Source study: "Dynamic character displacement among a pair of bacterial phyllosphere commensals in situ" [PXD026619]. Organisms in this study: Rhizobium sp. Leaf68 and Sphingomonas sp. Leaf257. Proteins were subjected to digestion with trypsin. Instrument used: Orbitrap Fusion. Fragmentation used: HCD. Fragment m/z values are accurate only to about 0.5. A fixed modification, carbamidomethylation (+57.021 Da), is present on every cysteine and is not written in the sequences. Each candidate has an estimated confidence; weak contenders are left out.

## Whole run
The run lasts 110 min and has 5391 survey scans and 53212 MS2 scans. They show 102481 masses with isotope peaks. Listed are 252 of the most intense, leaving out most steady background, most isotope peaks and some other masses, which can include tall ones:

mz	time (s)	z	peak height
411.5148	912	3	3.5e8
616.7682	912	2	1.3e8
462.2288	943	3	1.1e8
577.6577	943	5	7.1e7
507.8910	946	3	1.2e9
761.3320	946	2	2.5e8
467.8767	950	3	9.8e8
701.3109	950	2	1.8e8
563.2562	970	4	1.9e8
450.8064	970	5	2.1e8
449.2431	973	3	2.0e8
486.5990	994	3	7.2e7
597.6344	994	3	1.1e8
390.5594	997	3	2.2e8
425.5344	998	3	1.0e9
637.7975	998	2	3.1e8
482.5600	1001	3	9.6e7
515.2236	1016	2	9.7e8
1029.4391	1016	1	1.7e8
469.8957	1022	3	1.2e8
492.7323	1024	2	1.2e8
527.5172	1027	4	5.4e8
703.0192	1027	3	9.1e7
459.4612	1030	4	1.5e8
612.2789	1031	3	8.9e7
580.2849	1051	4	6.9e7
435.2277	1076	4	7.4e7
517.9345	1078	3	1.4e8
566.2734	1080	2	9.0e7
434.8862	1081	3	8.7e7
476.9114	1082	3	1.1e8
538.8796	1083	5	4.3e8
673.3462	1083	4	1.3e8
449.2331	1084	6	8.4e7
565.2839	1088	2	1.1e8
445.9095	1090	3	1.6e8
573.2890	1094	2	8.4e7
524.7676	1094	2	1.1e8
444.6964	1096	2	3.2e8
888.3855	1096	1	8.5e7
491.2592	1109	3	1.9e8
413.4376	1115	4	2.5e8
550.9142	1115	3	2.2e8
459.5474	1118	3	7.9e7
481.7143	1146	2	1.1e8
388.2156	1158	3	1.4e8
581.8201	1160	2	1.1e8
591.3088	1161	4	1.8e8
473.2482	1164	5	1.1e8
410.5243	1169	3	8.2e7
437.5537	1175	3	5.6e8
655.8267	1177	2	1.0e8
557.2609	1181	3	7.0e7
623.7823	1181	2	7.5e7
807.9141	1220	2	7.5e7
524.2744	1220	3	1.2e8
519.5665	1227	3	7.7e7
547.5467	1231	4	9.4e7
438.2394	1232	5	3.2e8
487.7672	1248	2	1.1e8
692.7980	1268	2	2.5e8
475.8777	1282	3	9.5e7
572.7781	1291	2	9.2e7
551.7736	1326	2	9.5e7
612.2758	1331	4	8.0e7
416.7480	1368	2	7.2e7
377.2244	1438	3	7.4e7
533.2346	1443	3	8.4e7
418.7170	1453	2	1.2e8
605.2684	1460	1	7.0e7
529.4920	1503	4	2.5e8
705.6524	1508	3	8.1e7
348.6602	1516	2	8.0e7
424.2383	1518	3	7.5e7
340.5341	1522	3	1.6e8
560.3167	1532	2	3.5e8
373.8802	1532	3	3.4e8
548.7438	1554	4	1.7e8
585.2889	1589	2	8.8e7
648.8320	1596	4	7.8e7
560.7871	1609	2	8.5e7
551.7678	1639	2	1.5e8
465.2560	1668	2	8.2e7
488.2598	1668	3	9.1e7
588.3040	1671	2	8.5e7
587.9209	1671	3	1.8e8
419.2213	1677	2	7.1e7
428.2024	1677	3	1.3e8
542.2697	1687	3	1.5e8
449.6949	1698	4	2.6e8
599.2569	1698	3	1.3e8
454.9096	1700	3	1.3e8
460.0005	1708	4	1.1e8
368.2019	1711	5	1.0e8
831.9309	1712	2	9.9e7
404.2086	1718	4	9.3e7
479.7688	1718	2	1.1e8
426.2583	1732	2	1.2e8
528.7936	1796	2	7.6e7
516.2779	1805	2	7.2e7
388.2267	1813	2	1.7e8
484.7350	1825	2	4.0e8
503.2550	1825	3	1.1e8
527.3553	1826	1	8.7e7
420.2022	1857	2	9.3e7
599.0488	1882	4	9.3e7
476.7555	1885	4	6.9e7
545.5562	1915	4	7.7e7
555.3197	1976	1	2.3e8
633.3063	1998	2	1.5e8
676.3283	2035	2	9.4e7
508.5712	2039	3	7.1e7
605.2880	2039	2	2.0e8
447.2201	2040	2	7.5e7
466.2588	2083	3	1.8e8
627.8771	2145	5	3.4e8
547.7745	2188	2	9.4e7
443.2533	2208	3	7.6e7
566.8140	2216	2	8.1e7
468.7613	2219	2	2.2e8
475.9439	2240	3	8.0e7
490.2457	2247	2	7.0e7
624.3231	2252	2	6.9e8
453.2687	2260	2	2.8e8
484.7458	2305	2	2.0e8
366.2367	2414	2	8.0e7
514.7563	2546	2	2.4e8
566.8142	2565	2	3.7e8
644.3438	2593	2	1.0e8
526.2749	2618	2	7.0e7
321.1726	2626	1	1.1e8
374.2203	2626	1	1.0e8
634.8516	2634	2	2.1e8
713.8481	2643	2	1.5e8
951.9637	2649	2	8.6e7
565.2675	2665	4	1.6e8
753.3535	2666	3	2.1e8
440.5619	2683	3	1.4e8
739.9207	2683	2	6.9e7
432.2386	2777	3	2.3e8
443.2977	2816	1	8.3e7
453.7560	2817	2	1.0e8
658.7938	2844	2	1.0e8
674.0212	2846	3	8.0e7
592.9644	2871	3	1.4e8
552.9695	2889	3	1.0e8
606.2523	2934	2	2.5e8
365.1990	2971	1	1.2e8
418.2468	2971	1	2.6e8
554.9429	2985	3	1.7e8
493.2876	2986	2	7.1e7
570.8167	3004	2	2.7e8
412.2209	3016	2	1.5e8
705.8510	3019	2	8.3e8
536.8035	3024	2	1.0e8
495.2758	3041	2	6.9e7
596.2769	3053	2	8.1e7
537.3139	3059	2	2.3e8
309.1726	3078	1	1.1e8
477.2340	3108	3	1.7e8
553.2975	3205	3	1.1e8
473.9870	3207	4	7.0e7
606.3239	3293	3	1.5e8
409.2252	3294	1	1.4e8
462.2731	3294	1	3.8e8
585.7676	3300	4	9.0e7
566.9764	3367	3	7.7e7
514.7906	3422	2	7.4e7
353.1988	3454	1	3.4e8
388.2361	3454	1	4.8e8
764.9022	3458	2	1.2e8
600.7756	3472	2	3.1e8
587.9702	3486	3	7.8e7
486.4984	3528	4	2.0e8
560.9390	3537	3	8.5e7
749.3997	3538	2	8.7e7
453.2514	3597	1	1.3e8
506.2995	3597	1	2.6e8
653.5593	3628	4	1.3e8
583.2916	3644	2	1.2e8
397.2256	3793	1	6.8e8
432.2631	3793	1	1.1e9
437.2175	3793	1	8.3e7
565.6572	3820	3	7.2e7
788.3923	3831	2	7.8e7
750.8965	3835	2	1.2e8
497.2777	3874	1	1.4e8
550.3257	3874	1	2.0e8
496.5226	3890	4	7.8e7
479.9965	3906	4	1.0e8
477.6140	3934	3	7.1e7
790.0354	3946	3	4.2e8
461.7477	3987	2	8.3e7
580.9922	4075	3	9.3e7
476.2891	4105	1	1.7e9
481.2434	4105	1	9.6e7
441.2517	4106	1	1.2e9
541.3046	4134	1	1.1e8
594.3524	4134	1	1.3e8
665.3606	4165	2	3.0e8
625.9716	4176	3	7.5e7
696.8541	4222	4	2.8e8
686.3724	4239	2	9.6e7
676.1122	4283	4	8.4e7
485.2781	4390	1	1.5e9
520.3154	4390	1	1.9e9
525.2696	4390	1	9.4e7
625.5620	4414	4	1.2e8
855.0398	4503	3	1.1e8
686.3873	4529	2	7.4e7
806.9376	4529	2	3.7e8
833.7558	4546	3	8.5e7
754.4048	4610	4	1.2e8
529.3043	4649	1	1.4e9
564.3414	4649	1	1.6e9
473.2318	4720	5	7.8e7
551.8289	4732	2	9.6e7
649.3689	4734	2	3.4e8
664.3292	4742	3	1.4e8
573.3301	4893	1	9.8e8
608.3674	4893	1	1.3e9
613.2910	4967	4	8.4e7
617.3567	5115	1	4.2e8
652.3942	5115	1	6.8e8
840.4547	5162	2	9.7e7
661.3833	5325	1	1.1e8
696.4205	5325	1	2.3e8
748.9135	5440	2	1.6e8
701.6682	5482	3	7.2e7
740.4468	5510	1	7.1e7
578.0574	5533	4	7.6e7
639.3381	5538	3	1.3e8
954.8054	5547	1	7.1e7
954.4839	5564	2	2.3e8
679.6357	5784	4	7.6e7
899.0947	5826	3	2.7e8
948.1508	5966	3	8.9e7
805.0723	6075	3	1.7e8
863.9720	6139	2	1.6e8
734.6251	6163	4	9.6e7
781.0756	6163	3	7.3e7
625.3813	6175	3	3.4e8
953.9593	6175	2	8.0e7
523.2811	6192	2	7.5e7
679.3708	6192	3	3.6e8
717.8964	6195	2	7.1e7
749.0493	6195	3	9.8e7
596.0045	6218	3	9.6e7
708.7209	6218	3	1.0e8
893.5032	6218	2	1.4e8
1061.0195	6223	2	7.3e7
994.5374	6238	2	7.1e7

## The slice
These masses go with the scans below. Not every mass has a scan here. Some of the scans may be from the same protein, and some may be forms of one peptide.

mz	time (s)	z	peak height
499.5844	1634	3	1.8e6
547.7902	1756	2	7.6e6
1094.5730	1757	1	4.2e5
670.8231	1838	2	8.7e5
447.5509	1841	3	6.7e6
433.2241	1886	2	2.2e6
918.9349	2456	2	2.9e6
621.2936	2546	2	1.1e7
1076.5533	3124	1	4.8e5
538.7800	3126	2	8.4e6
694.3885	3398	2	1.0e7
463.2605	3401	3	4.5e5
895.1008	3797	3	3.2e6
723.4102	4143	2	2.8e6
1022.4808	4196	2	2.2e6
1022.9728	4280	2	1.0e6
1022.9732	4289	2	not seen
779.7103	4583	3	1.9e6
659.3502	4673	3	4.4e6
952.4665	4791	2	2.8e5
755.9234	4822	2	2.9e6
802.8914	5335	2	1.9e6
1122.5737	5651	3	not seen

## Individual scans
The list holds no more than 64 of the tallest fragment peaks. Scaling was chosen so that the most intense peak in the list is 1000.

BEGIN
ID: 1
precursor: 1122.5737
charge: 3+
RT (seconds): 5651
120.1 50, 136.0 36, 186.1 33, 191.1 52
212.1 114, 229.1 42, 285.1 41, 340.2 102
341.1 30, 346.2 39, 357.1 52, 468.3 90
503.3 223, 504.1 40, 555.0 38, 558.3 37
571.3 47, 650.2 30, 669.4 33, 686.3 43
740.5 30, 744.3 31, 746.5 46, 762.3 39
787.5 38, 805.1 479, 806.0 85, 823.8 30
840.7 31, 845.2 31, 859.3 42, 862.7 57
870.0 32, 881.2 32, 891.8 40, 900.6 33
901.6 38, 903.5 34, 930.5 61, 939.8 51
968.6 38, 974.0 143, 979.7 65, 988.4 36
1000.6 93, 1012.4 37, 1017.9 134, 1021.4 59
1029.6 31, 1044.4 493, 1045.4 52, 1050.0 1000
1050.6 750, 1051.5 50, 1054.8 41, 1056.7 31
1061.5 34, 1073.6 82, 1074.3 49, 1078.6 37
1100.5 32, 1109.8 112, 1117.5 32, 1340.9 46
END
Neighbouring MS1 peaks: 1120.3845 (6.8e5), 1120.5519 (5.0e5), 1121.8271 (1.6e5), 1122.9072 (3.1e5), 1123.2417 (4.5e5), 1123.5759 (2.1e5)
Match: FAPNQQSIVYMSYIDKRPAIYVYDIGTGR
Match probability: 0.85
Other contenders: anything else (0.15)
Protein: Tol-Pal system protein TolB (tolB, A0ABU5LV43, Sphingomonas sanguinis)
Peaks accounted for:
136.0	imm. Y
191.1	a2
503.3	y5
504.1	y5 isotope
558.3	b5
669.4	b6-NH3
686.3	b6
805.1	y14++
968.6	b9-NH3
1000.6	y17++
1017.9	y26+++
1044.4	y18++
1050.0	y27+++
1073.6	y28+++
1109.8	y19++
1340.9	y23++

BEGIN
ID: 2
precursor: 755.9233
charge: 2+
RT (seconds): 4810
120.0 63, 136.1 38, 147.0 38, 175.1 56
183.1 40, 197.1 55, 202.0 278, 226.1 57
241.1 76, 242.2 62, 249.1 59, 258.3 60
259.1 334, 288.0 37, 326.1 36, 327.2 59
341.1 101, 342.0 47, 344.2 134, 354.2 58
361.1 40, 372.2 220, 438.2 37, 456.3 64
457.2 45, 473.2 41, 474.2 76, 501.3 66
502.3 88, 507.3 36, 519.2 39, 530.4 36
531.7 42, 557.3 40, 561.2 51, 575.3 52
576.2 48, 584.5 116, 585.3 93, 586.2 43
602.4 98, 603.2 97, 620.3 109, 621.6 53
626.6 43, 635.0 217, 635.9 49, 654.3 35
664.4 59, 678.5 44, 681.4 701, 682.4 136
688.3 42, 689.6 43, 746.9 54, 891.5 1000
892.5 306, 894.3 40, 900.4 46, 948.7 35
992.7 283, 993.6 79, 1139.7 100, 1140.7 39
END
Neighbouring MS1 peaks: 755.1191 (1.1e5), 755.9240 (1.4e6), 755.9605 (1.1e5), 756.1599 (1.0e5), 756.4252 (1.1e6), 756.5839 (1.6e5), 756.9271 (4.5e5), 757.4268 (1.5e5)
Match: NSGLFTPIPPAQLR
Match probability: 0.99
Other contenders: nothing close
Protein: Tol-Pal system protein TolB (tolB, A0ABU5LV43, Sphingomonas sanguinis)
Peaks accounted for:
120.0	imm. F
175.1	y1
202.0	b2
241.1	b3-H2O
259.1	b3
344.2	a4
354.2	b4-H2O
372.2	b4
501.3	b5-H2O
502.3	b5-NH3
519.2	b5
584.5	y5
602.4	b6-H2O
620.3	b6
664.4	y6-NH3
681.4	y6
682.4	y6 isotope
746.9	parent-H2O++
891.5	y8
892.5	y8 isotope
992.7	y9
993.6	y9 isotope
1139.7	y10
1140.7	y10 isotope

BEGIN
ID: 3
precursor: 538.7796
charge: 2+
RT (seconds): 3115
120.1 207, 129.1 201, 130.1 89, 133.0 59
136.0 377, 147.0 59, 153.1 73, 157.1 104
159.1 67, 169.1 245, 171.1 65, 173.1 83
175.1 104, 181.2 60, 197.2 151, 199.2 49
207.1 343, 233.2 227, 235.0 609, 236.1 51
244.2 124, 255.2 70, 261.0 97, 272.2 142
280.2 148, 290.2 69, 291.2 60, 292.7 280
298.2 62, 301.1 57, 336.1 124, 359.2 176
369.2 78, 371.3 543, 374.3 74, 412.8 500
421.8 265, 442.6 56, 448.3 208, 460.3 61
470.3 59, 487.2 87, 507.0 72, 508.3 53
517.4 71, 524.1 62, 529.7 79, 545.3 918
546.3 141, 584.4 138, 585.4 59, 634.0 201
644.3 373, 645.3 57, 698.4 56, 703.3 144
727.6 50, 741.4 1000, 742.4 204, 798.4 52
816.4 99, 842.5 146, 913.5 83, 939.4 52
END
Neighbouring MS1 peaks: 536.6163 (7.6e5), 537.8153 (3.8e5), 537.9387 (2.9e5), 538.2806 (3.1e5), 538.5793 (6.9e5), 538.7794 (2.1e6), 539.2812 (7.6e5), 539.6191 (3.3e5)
Match: YATPVWSPR
Match probability: 0.99
Other contenders: nothing close
Protein: Tol-Pal system protein TolB (tolB, A0ABU5LV43, Sphingomonas sanguinis)
Peaks accounted for:
157.1	y1-H2O
159.1	imm. W
175.1	y1
207.1	a2
235.0	b2
255.2	y2-NH3
272.2	y2
336.1	b3
359.2	y3
371.3	y6++
412.8	y7-H2O++
421.8	y7++
448.3	y8-H2O++
529.7	parent-H2O++
545.3	y4
546.3	y4 isotope
644.3	y5
645.3	y5 isotope
741.4	y6
742.4	y6 isotope
842.5	y7
913.5	y8

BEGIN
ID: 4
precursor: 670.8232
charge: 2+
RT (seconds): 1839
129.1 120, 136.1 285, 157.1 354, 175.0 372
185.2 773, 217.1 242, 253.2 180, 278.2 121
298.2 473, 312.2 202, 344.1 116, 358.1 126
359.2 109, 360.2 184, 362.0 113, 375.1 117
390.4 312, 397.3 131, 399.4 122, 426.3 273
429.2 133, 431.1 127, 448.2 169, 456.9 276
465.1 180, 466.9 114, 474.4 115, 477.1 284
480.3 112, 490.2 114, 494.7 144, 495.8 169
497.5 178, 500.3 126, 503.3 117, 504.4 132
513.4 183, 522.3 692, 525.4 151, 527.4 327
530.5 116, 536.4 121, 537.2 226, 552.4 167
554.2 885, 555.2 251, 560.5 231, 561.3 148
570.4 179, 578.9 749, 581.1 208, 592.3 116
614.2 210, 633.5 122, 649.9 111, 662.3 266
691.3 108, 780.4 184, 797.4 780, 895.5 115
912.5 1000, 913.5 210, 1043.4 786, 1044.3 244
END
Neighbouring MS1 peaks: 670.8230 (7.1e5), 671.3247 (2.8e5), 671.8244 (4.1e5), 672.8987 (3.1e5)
Match: LAIMDQDGANHR
Match probability: 0.99
Other contenders: nothing close
Protein: Tol-Pal system protein TolB (tolB, A0ABU5LV43, Sphingomonas sanguinis)
Peaks accounted for:
157.1	a2
175.0	y1
185.2	b2
298.2	b3
312.2	y2
390.4	y7-H2O++
399.4	y7++
426.3	y3
429.2	b4
456.9	y8++
522.3	y9++
537.2	y5-NH3
554.2	y5
555.2	y5 isotope
578.9	y10++
614.2	y11++
780.4	y7-NH3
797.4	y7
912.5	y8
913.5	y8 isotope
1043.4	y9
1044.3	y9 isotope

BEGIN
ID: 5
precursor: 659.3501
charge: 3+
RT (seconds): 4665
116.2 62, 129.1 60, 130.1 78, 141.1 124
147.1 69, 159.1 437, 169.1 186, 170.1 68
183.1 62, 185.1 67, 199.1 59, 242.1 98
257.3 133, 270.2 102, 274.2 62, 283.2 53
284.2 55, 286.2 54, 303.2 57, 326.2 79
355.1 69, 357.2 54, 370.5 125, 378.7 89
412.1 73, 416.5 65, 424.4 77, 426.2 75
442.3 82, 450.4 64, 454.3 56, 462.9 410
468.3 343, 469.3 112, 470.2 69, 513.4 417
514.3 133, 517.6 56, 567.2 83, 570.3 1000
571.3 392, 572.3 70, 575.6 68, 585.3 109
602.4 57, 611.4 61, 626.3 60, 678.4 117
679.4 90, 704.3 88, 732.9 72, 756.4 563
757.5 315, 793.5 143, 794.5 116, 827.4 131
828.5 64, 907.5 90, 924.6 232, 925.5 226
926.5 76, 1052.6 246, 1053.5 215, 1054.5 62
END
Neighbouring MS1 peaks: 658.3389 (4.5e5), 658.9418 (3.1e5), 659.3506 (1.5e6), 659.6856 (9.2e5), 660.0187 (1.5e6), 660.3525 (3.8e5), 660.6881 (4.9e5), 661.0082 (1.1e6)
Match: RIPTPLDGSDPAWGPLRQ
Match probability: 0.99
Other contenders: nothing close
Protein: Tol-Pal system protein TolB (tolB, A0ABU5LV43, Sphingomonas sanguinis)
Peaks accounted for:
130.1	y1-NH3
147.1	y1
159.1	imm. W
257.3	y4++
270.2	b2
283.2	b5++
303.2	y2
378.7	y6++
450.4	b4-H2O
462.9	y8++
468.3	b4
513.4	y4
514.3	y4 isotope
570.3	y5
571.3	y5 isotope
678.4	b6
704.3	b13++
756.4	y6
757.5	y6 isotope
793.5	b7
827.4	y7
907.5	y8-NH3
924.6	y8
1052.6	b10

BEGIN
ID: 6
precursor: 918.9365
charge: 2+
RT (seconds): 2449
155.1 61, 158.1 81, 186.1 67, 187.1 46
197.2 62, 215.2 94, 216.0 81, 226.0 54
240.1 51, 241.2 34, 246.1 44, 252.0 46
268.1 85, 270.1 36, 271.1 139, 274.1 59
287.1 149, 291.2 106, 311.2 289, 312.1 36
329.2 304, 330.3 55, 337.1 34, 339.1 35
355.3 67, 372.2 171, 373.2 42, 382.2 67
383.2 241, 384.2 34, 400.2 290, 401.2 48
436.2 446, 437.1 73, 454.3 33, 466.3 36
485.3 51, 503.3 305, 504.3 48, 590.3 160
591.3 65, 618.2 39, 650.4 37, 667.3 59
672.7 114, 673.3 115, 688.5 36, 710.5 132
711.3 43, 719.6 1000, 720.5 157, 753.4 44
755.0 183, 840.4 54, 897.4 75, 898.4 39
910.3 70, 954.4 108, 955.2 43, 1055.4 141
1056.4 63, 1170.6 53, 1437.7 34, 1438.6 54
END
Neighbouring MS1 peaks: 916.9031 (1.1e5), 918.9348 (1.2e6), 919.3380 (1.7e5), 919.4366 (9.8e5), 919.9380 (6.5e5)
Match: LTNAPGIDTGGSYSPDGSK
Match probability: 0.99
Other contenders: nothing close
Protein: a variant or close relative of Tol-Pal system protein TolB (tolB, A0ABU5LV43, Sphingomonas sanguinis)
Peaks accounted for:
197.2	b2-H2O
215.2	b2
274.1	y3-NH3
291.2	y3
311.2	b3-H2O
329.2	b3
372.2	a4
382.2	b4-H2O
383.2	b4-NH3
384.2	b4-NH3 isotope
400.2	b4
401.2	b4 isotope
485.3	y5-H2O
503.3	y5
504.3	y5 isotope
590.3	y6
591.3	y6 isotope
650.4	b7-NH3
667.3	b7
710.5	y15-H2O++
719.6	y15++
753.4	y7
755.0	y16++
840.4	y8
897.4	y9
898.4	y9 isotope
954.4	y10
955.2	y10 isotope
1055.4	y11
1056.4	y11 isotope
1170.6	y12
1437.7	y15

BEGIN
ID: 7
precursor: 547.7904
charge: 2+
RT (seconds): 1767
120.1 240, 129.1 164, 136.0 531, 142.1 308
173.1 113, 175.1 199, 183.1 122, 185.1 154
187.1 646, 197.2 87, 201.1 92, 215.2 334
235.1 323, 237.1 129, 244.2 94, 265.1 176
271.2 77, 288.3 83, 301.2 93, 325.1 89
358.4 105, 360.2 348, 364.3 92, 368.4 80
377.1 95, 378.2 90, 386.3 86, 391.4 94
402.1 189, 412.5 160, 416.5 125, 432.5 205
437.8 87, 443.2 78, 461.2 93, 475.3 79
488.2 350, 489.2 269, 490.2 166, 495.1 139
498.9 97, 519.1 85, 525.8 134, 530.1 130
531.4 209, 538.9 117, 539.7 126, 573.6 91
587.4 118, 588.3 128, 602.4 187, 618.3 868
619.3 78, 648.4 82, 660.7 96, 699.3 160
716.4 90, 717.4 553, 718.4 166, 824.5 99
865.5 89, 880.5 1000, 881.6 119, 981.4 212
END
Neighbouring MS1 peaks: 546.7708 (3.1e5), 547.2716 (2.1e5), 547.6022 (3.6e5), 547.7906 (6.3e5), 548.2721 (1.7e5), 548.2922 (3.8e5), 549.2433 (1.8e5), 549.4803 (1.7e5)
Match: ITYVSETGPK
Match probability: 0.99
Other contenders: nothing close
Protein: Tol-Pal system protein TolB (tolB, A0ABU5LV43, Sphingomonas sanguinis)
Peaks accounted for:
129.1	y1-H2O
136.0	imm. Y
187.1	a2
197.2	b2-H2O
215.2	b2
244.2	y2
301.2	y3
360.2	b3-H2O
378.2	b3
402.1	y4
531.4	y5
538.9	parent-H2O++
618.3	y6
619.3	y6 isotope
717.4	y7
718.4	y7 isotope
880.5	y8
881.6	y8 isotope
981.4	y9

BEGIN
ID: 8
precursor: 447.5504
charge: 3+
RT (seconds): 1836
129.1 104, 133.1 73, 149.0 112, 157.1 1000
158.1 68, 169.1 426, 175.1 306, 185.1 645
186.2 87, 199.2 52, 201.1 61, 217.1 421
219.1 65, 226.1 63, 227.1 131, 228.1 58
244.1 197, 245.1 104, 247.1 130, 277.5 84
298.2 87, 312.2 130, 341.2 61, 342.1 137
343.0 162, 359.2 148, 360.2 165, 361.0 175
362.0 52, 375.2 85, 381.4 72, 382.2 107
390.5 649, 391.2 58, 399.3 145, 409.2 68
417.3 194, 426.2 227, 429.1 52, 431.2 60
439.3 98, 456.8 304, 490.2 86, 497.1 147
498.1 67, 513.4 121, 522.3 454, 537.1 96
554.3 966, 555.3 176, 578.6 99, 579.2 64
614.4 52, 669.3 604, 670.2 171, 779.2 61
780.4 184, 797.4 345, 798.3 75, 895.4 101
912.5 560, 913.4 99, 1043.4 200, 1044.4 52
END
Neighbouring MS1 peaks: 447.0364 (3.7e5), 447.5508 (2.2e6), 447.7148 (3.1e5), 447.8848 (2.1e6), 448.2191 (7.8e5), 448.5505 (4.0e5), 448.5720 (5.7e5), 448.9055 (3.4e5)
The same neutral mass as scan 4, in a different charge state and at about the same time. The peaks in common include that scan's y7, y7++, y8, y8++, y9, y9++, y10++ and y11++.
Match: LAIMDQDGANHR
Match probability: 0.99
Other contenders: nothing close
Protein: Tol-Pal system protein TolB (tolB, A0ABU5LV43, Sphingomonas sanguinis)
Peaks accounted for:
157.1	a2 or y1-H2O
175.1	y1
185.1	b2
298.2	b3
312.2	y2
399.3	y7++
409.2	y3-NH3
426.2	y3
429.1	b4
456.8	y8++
497.1	y4
513.4	y9-H2O++
522.3	y9++
554.3	y5
555.3	y5 isotope
578.6	y10++
614.4	y11++
669.3	y6
670.2	y6 isotope
780.4	y7-NH3
797.4	y7
798.3	y7 isotope
895.4	y8-NH3
912.5	y8
913.4	y8 isotope
1043.4	y9
1044.4	y9 isotope

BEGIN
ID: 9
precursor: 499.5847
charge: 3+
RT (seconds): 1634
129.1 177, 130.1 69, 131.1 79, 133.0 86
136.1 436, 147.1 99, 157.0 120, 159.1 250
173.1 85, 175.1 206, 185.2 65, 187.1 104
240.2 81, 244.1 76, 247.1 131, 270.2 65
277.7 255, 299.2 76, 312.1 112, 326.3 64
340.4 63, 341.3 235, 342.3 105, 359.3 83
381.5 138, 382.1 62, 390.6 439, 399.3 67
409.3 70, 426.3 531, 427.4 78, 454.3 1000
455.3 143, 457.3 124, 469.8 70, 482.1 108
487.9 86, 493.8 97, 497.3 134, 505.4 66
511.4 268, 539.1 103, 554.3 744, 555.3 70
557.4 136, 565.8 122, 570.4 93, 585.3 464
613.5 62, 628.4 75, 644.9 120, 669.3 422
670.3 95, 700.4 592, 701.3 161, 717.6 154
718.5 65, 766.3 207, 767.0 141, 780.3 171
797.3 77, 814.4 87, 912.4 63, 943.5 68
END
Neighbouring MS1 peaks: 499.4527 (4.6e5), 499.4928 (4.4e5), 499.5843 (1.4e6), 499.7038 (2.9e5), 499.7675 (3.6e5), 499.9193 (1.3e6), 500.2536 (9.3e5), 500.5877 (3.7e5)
Compared with scan 4, this peptide measures about 156.10 Da heavier. The peaks in common include scan 4's y1, y2, y3, y5, y7, y7++ and y8. Moved by the same mass: scan 4's b2 to 341.3 (b3 here), b3 to 454.3 (b4 here), b4 to 585.3 (b5 here).
Match: RLAIMDQDGANHR
Match probability: 0.99
Other contenders: nothing close
Protein: Tol-Pal system protein TolB (tolB, A0ABU5LV43, Sphingomonas sanguinis)
Peaks accounted for:
129.1	a1
175.1	y1
270.2	b2
277.7	y5++
312.1	y2
326.3	y6-H2O++
341.3	b3
399.3	y7++
409.3	y3-NH3
426.3	y3
427.4	y3 isotope
454.3	b4
455.3	b4 isotope
493.8	parent-H2O+++
497.3	y4
554.3	y5
555.3	y5 isotope
557.4	a5
585.3	b5
669.3	y6
670.3	y6 isotope
700.4	b6
701.3	b6 isotope
780.3	y7-NH3
797.3	y7
912.4	y8
943.5	b8

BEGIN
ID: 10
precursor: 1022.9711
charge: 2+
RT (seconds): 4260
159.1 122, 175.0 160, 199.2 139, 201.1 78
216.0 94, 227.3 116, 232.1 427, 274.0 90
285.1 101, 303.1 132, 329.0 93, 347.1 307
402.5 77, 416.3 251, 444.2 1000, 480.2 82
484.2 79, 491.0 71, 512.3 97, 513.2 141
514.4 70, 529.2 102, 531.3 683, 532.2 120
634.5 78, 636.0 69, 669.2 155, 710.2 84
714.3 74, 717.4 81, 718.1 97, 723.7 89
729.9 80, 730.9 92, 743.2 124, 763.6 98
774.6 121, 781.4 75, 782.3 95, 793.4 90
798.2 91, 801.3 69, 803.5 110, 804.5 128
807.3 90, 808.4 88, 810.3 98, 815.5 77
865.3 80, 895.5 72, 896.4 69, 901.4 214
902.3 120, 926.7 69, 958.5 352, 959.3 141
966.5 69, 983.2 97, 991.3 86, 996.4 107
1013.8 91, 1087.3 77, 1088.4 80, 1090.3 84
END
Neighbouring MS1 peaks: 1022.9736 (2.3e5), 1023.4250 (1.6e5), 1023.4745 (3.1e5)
Match: LLTNSWQDEGPSWSPN[+0.9840]GR
Match probability: 0.99
Other contenders: nothing close
Protein: Tol-Pal system protein TolB (tolB, A0ABU5LV43, Sphingomonas sanguinis)
Peaks accounted for:
159.1	imm. W
175.0	y1
199.2	a2
227.3	b2
232.1	y2
347.1	y3
444.2	y4
512.3	b5-NH3
529.2	b5
531.3	y5
532.2	y5 isotope
717.4	y6
804.5	y7
815.5	a7
901.4	y8
902.3	y8 isotope
958.5	y9 or b8
966.5	y17++

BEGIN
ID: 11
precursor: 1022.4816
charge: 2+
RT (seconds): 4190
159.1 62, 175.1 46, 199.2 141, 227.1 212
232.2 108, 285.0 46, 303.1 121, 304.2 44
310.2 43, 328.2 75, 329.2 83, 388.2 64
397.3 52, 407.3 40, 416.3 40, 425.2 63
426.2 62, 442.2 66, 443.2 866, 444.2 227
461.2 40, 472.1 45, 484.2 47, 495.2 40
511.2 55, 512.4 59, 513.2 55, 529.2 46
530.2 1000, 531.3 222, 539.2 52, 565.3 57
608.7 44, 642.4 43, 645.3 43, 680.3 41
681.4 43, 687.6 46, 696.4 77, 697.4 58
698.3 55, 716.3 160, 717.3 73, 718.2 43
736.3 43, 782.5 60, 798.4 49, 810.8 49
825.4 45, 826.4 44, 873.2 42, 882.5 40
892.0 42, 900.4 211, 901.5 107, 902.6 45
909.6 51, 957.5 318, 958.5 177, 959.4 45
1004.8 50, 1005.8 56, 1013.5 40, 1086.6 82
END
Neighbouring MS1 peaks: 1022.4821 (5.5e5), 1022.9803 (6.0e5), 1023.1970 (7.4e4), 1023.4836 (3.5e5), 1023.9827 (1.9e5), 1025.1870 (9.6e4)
Against scan 10, the neutral mass is about 0.98 Da lighter. Shared peaks include scan 10's b2, y1 and y2.
Match: LLTNSWQDEGPSWSPNGR
Match probability: 0.99
Other contenders: nothing close
Protein: Tol-Pal system protein TolB (tolB, A0ABU5LV43, Sphingomonas sanguinis)
Peaks accounted for:
159.1	imm. W
175.1	y1
199.2	a2
227.1	b2
232.2	y2
310.2	b3-H2O
328.2	b3
442.2	b4
443.2	y4
444.2	y4 isotope
511.2	b5-H2O
530.2	y5
531.3	y5 isotope
716.3	y6
717.3	y6 isotope
825.4	b7-H2O
900.4	y8
901.5	y8 isotope
957.5	y9
958.5	b8
959.4	b8 isotope
1013.5	parent-H2O++
1086.6	y10

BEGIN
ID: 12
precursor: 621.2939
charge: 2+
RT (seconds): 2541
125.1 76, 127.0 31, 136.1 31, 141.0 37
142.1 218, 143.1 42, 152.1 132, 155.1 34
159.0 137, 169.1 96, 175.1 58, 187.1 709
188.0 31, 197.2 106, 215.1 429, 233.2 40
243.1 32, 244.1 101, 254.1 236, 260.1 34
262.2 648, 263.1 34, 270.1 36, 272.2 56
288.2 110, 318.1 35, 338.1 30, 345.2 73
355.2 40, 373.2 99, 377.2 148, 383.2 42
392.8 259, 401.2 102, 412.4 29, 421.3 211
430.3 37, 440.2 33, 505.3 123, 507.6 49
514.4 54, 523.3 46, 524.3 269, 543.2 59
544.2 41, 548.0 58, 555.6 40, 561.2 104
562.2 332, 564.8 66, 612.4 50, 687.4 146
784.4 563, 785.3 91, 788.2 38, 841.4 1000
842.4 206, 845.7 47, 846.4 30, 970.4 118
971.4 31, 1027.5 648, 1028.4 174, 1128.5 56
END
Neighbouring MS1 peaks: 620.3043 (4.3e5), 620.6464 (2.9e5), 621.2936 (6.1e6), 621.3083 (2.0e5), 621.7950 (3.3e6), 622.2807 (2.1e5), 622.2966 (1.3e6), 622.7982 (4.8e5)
Match: LTGEGPYFDSR
Match probability: 0.99
Other contenders: nothing close
Protein: Tol-Pal system protein TolB (tolB, A0ABU5LV43, Sphingomonas sanguinis)
Peaks accounted for:
136.1	imm. Y
175.1	y1
187.1	a2
197.2	b2-H2O
215.1	b2
244.1	a3 or y2-H2O
254.1	b3-H2O
262.2	y2
272.2	b3
373.2	a4
377.2	y3
383.2	b4-H2O
392.8	y6++
401.2	b4
421.3	y7++
430.3	a5
440.2	b5-H2O
505.3	y9-H2O++
514.4	y9++
524.3	y4
564.8	y10++
612.4	parent-H2O++
687.4	y5
784.4	y6
785.3	y6 isotope
841.4	y7
842.4	y7 isotope
970.4	y8
971.4	y8 isotope
1027.5	y9
1028.4	y9 isotope
1128.5	y10

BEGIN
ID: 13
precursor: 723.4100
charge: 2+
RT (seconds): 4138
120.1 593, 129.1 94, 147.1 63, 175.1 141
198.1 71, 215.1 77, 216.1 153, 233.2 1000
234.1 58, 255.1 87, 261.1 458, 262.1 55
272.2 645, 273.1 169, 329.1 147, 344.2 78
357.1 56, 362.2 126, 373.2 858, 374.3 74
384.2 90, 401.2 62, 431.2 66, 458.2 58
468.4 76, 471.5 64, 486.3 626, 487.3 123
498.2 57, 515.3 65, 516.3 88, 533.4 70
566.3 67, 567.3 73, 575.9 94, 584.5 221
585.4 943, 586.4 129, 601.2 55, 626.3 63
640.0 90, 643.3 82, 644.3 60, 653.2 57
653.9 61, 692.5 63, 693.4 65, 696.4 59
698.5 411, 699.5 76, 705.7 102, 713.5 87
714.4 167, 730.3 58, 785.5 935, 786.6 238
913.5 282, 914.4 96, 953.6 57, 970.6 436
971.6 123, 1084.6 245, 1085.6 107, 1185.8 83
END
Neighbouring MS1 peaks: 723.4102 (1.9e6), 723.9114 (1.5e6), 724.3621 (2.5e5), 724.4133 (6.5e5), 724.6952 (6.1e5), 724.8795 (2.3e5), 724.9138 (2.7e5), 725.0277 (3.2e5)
Match: FLTNGQSIVLTPR
Match probability: 0.99
Other contenders: nothing close
Protein: Tol-Pal system protein TolB (tolB, A0ABU5LV43, Sphingomonas sanguinis)
Peaks accounted for:
175.1	y1
233.2	a2
255.1	y2-NH3
261.1	b2
272.2	y2
344.2	b3-H2O
362.2	b3
373.2	y3
374.3	y3 isotope
384.2	y7-H2O++
458.2	b4-H2O
468.4	y4-H2O
486.3	y4
487.3	y4 isotope
515.3	b5-H2O
516.3	b5-NH3
533.4	b5
567.3	y5-H2O
584.5	y11-H2O++
585.4	y5
586.4	y5 isotope
643.3	b6-H2O
698.5	y6
699.5	y6 isotope
714.4	parent-H2O++
730.3	b7-H2O
785.5	y7
786.6	y7 isotope
913.5	y8
914.4	y8 isotope
953.6	y9-NH3
970.6	y9
971.6	y9 isotope
1084.6	y10
1085.6	y10 isotope
1185.8	y11

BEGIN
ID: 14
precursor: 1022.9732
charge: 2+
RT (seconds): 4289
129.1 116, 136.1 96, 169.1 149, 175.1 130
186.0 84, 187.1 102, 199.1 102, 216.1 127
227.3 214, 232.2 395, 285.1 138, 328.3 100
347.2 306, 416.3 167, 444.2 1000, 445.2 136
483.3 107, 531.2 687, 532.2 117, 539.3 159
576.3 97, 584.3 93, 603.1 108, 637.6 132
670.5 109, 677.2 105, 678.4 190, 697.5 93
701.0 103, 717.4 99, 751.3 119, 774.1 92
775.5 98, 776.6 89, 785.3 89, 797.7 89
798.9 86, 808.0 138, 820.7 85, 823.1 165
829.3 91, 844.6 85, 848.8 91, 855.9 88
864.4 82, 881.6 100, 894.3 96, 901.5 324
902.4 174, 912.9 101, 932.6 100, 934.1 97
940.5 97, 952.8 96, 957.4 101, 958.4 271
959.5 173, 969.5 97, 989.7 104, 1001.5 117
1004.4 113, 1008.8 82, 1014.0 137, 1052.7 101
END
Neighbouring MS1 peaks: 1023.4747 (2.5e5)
The same precursor as scan 10 and at about the same time. Shared peaks include that scan's b2, y1, y2, y3, y4, y5, y6 and y8.
Match: LLTNSWQDEGPSWSPN[+0.9840]GR
Match probability: 0.99
Other contenders: nothing close
Protein: Tol-Pal system protein TolB (tolB, A0ABU5LV43, Sphingomonas sanguinis)
Peaks accounted for:
175.1	y1
199.1	a2
227.3	b2
232.2	y2
328.3	b3
347.2	y3
444.2	y4
445.2	y4 isotope
531.2	y5
532.2	y5 isotope
717.4	y6
901.5	y8
902.4	y8 isotope
940.5	b8-H2O
958.4	b8 or y9
1014.0	parent-H2O++

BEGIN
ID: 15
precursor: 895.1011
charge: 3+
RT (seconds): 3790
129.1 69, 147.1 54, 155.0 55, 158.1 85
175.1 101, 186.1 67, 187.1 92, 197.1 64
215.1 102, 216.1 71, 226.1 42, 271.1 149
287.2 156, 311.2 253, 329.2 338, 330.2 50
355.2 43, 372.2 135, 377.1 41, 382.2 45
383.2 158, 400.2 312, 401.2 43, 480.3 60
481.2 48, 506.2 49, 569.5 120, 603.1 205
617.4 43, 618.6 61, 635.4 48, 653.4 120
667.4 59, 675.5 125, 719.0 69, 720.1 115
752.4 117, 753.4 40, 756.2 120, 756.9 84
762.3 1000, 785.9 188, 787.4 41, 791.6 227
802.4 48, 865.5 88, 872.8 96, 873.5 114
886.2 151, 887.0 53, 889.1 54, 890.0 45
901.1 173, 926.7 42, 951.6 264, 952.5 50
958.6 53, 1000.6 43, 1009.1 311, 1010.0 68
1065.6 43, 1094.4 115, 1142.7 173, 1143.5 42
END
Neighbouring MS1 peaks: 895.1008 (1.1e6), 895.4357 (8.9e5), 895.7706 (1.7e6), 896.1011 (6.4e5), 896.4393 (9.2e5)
Compared with scan 6, this peptide measures about 846.42 Da heavier. Recurring here: that scan's b2, b3, b4 and b7. Moved by the same mass, divided by the ion's charge: that scan's y15++ to 1142.7 (y22++ here).
Match: LTNAPGIDTGGSYSPDGSKIVFESDR
Match probability: 0.99
Other contenders: nothing close
Protein: a variant or close relative of Tol-Pal system protein TolB (tolB, A0ABU5LV43, Sphingomonas sanguinis)
Peaks accounted for:
158.1	y1-NH3
175.1	y1
187.1	a2
197.1	b2-H2O
215.1	b2
311.2	b3-H2O
329.2	b3
372.2	a4
382.2	b4-H2O
383.2	b4-NH3
400.2	b4
401.2	b4 isotope
480.3	b5-NH3
506.2	y4
569.5	y10++
653.4	y5
667.4	b7
675.5	y12++
719.0	y13++
752.4	y6
753.4	y6 isotope
762.3	y22+++
785.9	y23+++
791.6	y14-H2O++
802.4	b17++
865.5	y7
872.8	y16++
901.1	y17++ or b19-H2O++
951.6	y18++
1009.1	y19++
1065.6	y20++
1094.4	y21++
1142.7	y22++

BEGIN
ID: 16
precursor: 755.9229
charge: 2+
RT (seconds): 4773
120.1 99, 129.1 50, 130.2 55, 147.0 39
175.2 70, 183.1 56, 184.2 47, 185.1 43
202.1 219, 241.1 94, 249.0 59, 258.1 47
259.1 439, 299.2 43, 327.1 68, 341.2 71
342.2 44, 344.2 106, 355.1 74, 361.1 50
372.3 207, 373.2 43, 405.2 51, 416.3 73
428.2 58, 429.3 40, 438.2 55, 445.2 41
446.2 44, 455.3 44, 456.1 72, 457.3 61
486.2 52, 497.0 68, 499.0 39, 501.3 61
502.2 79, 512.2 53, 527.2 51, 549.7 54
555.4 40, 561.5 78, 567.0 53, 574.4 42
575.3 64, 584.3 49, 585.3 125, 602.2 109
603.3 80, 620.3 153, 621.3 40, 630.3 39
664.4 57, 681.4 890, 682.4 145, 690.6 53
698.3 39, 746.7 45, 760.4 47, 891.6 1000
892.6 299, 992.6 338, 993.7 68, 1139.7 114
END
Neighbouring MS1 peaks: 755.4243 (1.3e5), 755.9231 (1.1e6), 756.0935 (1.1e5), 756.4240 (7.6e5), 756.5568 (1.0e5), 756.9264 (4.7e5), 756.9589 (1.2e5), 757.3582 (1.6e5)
The same precursor as scan 2. The peaks in common include that scan's b4, b6, y1, y5, y6, y8, y9 and y10.
Match: NSGLFTPIPPAQLR
Match probability: 0.99
Other contenders: nothing close
Protein: Tol-Pal system protein TolB (tolB, A0ABU5LV43, Sphingomonas sanguinis)
Peaks accounted for:
120.1	imm. F
175.2	y1
202.1	b2
241.1	b3-H2O
259.1	b3
344.2	a4
355.1	b4-NH3
372.3	b4
373.2	b4 isotope
416.3	y3
501.3	b5-H2O
502.2	b5-NH3
584.3	y5
602.2	b6-H2O
620.3	b6
621.3	b6 isotope
664.4	y6-NH3
681.4	y6
682.4	y6 isotope
891.6	y8
892.6	y8 isotope
992.6	y9
993.7	y9 isotope
1139.7	y10

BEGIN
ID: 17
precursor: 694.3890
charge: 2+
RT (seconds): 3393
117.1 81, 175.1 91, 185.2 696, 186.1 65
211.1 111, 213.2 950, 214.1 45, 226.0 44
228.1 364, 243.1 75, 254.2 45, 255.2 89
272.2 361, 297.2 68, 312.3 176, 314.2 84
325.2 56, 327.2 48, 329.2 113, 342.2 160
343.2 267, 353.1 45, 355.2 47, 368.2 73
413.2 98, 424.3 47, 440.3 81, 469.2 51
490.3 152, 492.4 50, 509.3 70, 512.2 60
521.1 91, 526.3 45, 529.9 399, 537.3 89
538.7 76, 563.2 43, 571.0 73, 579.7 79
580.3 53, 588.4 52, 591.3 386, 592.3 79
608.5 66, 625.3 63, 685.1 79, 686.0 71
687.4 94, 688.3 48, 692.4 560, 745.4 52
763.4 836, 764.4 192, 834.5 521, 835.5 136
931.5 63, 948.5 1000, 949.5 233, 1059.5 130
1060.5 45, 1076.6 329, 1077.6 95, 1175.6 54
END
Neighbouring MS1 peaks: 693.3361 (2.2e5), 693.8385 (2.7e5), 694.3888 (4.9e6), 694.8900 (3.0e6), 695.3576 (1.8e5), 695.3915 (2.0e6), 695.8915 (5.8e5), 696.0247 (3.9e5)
Match: LVVQNAATTFAPR
Match probability: 0.99
Other contenders: nothing close
Protein: Tol-Pal system protein TolB (tolB, A0ABU5LV43, Sphingomonas sanguinis)
Peaks accounted for:
175.1	y1
185.2	a2
213.2	b2
254.2	y2-H2O
255.2	y2-NH3
272.2	y2
312.3	b3
325.2	y3-H2O
343.2	y3
440.3	b4
490.3	y4
526.3	a5
529.9	y10-H2O++
537.3	b5-NH3
588.4	y11++
591.3	y5
592.3	y5 isotope
608.5	b6-NH3
625.3	b6
692.4	y6
745.4	y7-H2O
763.4	y7
764.4	y7 isotope
834.5	y8
835.5	y8 isotope
931.5	y9-NH3
948.5	y9
949.5	y9 isotope
1059.5	y10-NH3
1060.5	y10-NH3 isotope
1076.6	y10
1077.6	y10 isotope
1175.6	y11

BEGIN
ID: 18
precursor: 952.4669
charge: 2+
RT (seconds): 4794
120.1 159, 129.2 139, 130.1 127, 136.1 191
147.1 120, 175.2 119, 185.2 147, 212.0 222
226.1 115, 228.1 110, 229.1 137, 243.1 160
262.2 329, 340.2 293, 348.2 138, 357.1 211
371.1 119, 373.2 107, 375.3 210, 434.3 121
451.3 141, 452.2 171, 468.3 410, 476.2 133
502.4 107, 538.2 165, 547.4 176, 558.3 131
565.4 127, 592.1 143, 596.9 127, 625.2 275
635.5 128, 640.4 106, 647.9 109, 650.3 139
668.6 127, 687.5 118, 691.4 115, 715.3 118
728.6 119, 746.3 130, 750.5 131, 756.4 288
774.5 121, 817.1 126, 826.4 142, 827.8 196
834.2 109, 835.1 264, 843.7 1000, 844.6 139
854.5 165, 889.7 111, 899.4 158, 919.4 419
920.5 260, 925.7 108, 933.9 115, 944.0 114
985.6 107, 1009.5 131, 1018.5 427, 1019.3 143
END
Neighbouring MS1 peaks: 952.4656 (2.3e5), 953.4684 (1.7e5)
Match: FAPNQQSIVYMSYIDK
Match probability: 0.99
Other contenders: nothing close
Protein: Tol-Pal system protein TolB (tolB, A0ABU5LV43, Sphingomonas sanguinis)
Peaks accounted for:
136.1	imm. Y
147.1	y1
262.2	y2
375.3	y3
538.2	y4
558.3	b5
625.2	y5
756.4	y6
843.7	y14++
919.4	y7
920.5	y7 isotope
985.6	b9
1018.5	y8
1019.3	y8 isotope

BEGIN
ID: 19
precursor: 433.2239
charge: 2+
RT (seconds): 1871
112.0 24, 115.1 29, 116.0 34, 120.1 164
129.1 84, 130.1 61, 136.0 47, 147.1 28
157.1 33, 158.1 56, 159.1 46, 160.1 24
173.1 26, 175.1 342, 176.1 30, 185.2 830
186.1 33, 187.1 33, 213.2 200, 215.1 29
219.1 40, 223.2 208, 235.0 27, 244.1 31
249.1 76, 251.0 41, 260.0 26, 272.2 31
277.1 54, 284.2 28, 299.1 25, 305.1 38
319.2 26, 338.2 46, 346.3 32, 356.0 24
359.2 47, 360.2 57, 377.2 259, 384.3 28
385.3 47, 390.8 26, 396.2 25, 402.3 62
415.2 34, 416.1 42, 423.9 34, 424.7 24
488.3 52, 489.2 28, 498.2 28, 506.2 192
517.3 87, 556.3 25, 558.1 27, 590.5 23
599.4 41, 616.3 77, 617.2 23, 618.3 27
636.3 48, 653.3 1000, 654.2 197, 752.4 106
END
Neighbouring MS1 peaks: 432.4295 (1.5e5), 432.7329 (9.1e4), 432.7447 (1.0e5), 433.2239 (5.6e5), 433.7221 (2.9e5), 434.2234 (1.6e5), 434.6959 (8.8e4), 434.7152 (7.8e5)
Compared with scan 15, this peptide measures about 1817.85 Da lighter. Recurring here: that scan's y1, y4, y5 and y6.
Match: IVFESDR
Match probability: 0.99
Other contenders: nothing close
Protein: Tol-Pal system protein TolB (tolB, A0ABU5LV43, Sphingomonas sanguinis)
Peaks accounted for:
120.1	imm. F
158.1	y1-NH3
175.1	y1
185.2	a2
213.2	b2
272.2	y2-H2O
359.2	y3-H2O
377.2	y3
488.3	y4-H2O
506.2	y4
636.3	y5-NH3
653.3	y5
654.2	y5 isotope
752.4	y6

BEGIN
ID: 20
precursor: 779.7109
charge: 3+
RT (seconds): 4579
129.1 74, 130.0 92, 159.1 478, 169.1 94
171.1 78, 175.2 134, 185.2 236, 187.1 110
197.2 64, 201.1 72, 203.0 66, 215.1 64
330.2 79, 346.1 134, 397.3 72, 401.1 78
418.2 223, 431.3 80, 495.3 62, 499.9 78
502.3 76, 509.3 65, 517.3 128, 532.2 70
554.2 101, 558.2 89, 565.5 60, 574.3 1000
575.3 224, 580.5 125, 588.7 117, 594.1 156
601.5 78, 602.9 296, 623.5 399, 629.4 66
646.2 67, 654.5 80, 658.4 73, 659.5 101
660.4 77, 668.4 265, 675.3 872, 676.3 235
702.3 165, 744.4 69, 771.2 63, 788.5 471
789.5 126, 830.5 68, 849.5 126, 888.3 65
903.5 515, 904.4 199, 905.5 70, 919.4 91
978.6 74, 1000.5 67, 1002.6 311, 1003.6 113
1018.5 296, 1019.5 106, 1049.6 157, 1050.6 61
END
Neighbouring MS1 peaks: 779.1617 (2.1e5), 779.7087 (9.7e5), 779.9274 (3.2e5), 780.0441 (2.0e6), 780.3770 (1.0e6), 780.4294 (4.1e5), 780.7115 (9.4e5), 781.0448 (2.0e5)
Match: STQGSSGKADVWMVDLTGVNER
Match probability: 0.99
Other contenders: nothing close
Protein: Tol-Pal system protein TolB (tolB, A0ABU5LV43, Sphingomonas sanguinis)
Peaks accounted for:
159.1	imm. W
171.1	b2-H2O
175.2	y1
418.2	y3
517.3	y4
574.3	y5
575.3	y5 isotope
602.9	b12++
658.4	y6-NH3
659.5	b13-H2O++
668.4	b13++
675.3	y6
676.3	y6 isotope
788.5	y7
789.5	y7 isotope
903.5	y8
904.4	y8 isotope
919.4	b10
1000.5	b11-H2O
1002.6	y9
1003.6	y9 isotope
1018.5	b11
1019.5	b11 isotope

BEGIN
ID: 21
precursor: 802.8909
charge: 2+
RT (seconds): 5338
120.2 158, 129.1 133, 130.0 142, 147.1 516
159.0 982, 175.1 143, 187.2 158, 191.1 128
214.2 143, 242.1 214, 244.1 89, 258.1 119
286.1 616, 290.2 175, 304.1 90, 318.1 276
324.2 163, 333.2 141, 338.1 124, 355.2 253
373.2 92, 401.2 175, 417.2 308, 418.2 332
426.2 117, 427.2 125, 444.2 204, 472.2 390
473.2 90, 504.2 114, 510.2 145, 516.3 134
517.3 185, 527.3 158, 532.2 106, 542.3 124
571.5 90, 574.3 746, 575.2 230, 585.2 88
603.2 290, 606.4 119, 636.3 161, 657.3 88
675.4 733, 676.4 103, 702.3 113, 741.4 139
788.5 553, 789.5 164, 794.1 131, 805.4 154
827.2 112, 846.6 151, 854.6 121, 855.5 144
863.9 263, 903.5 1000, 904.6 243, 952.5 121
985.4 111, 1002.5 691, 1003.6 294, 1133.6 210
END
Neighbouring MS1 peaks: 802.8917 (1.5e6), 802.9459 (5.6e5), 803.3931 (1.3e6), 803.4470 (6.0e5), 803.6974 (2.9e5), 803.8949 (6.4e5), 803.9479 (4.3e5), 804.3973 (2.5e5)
Compared with scan 20, the neutral mass is about 732.34 Da lighter. The peaks in common include scan 20's y1, y3, y4, y5, y6, y7, y8 and y9. Shifted by that mass: scan 20's b10 to 187.2 (b2 here), b11 to 286.1 (b3 here).
Match: ADVWMVDLTGVNER
Match probability: 0.99
Other contenders: nothing close
Protein: Tol-Pal system protein TolB (tolB, A0ABU5LV43, Sphingomonas sanguinis)
Peaks accounted for:
175.1	y1
187.2	b2
258.1	a3
286.1	b3
304.1	y2
401.2	y3-NH3
418.2	y3
444.2	a4
472.2	b4
473.2	b4 isotope
517.3	y4
574.3	y5
575.2	y5 isotope
603.2	b5
657.3	y6-H2O
675.4	y6
676.4	y6 isotope
702.3	b6
788.5	y7
789.5	y7 isotope
794.1	parent-H2O++
903.5	y8
904.6	y8 isotope
1002.5	y9
1003.6	y9 isotope
1133.6	y10

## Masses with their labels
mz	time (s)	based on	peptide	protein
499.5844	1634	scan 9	RLAIMDQDGANHR	tolB
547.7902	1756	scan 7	ITYVSETGPK	tolB
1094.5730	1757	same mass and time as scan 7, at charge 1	ITYVSETGPK	tolB
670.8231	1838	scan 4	LAIMDQDGANHR	tolB
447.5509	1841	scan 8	LAIMDQDGANHR	tolB
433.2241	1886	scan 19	IVFESDR	tolB
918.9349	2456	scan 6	LTNAPGIDTGGSYSPDGSK	a variant or close relative of tolB
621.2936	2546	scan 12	LTGEGPYFDSR	tolB
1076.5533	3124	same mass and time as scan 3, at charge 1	YATPVWSPR	tolB
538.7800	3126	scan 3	YATPVWSPR	tolB
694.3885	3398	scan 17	LVVQNAATTFAPR	tolB
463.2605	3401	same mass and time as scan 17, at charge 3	LVVQNAATTFAPR	tolB
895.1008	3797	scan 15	LTNAPGIDTGGSYSPDGSKIVFESDR	a variant or close relative of tolB
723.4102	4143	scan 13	FLTNGQSIVLTPR	tolB
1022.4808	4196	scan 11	LLTNSWQDEGPSWSPNGR	tolB
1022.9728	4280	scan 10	LLTNSWQDEGPSWSPN[+0.9840]GR	tolB
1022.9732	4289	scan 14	LLTNSWQDEGPSWSPN[+0.9840]GR	tolB
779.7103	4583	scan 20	STQGSSGKADVWMVDLTGVNER	tolB
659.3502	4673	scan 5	RIPTPLDGSDPAWGPLRQ	tolB
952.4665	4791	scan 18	FAPNQQSIVYMSYIDK	tolB
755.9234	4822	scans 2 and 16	NSGLFTPIPPAQLR	tolB
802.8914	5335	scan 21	ADVWMVDLTGVNER	tolB
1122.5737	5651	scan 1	FAPNQQSIVYMSYIDKRPAIYVYDIGTGR	tolB

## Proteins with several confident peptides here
- Scans 1, 2, 3, 4, 5, 6, 7, 8, 9, 10, 11, 12, 13, 14, 15, 16, 17, 18, 19, 20 and 21: 17 peptides of Tol-Pal system protein TolB (tolB, A0ABU5LV43, Sphingomonas sanguinis) or of its close relatives.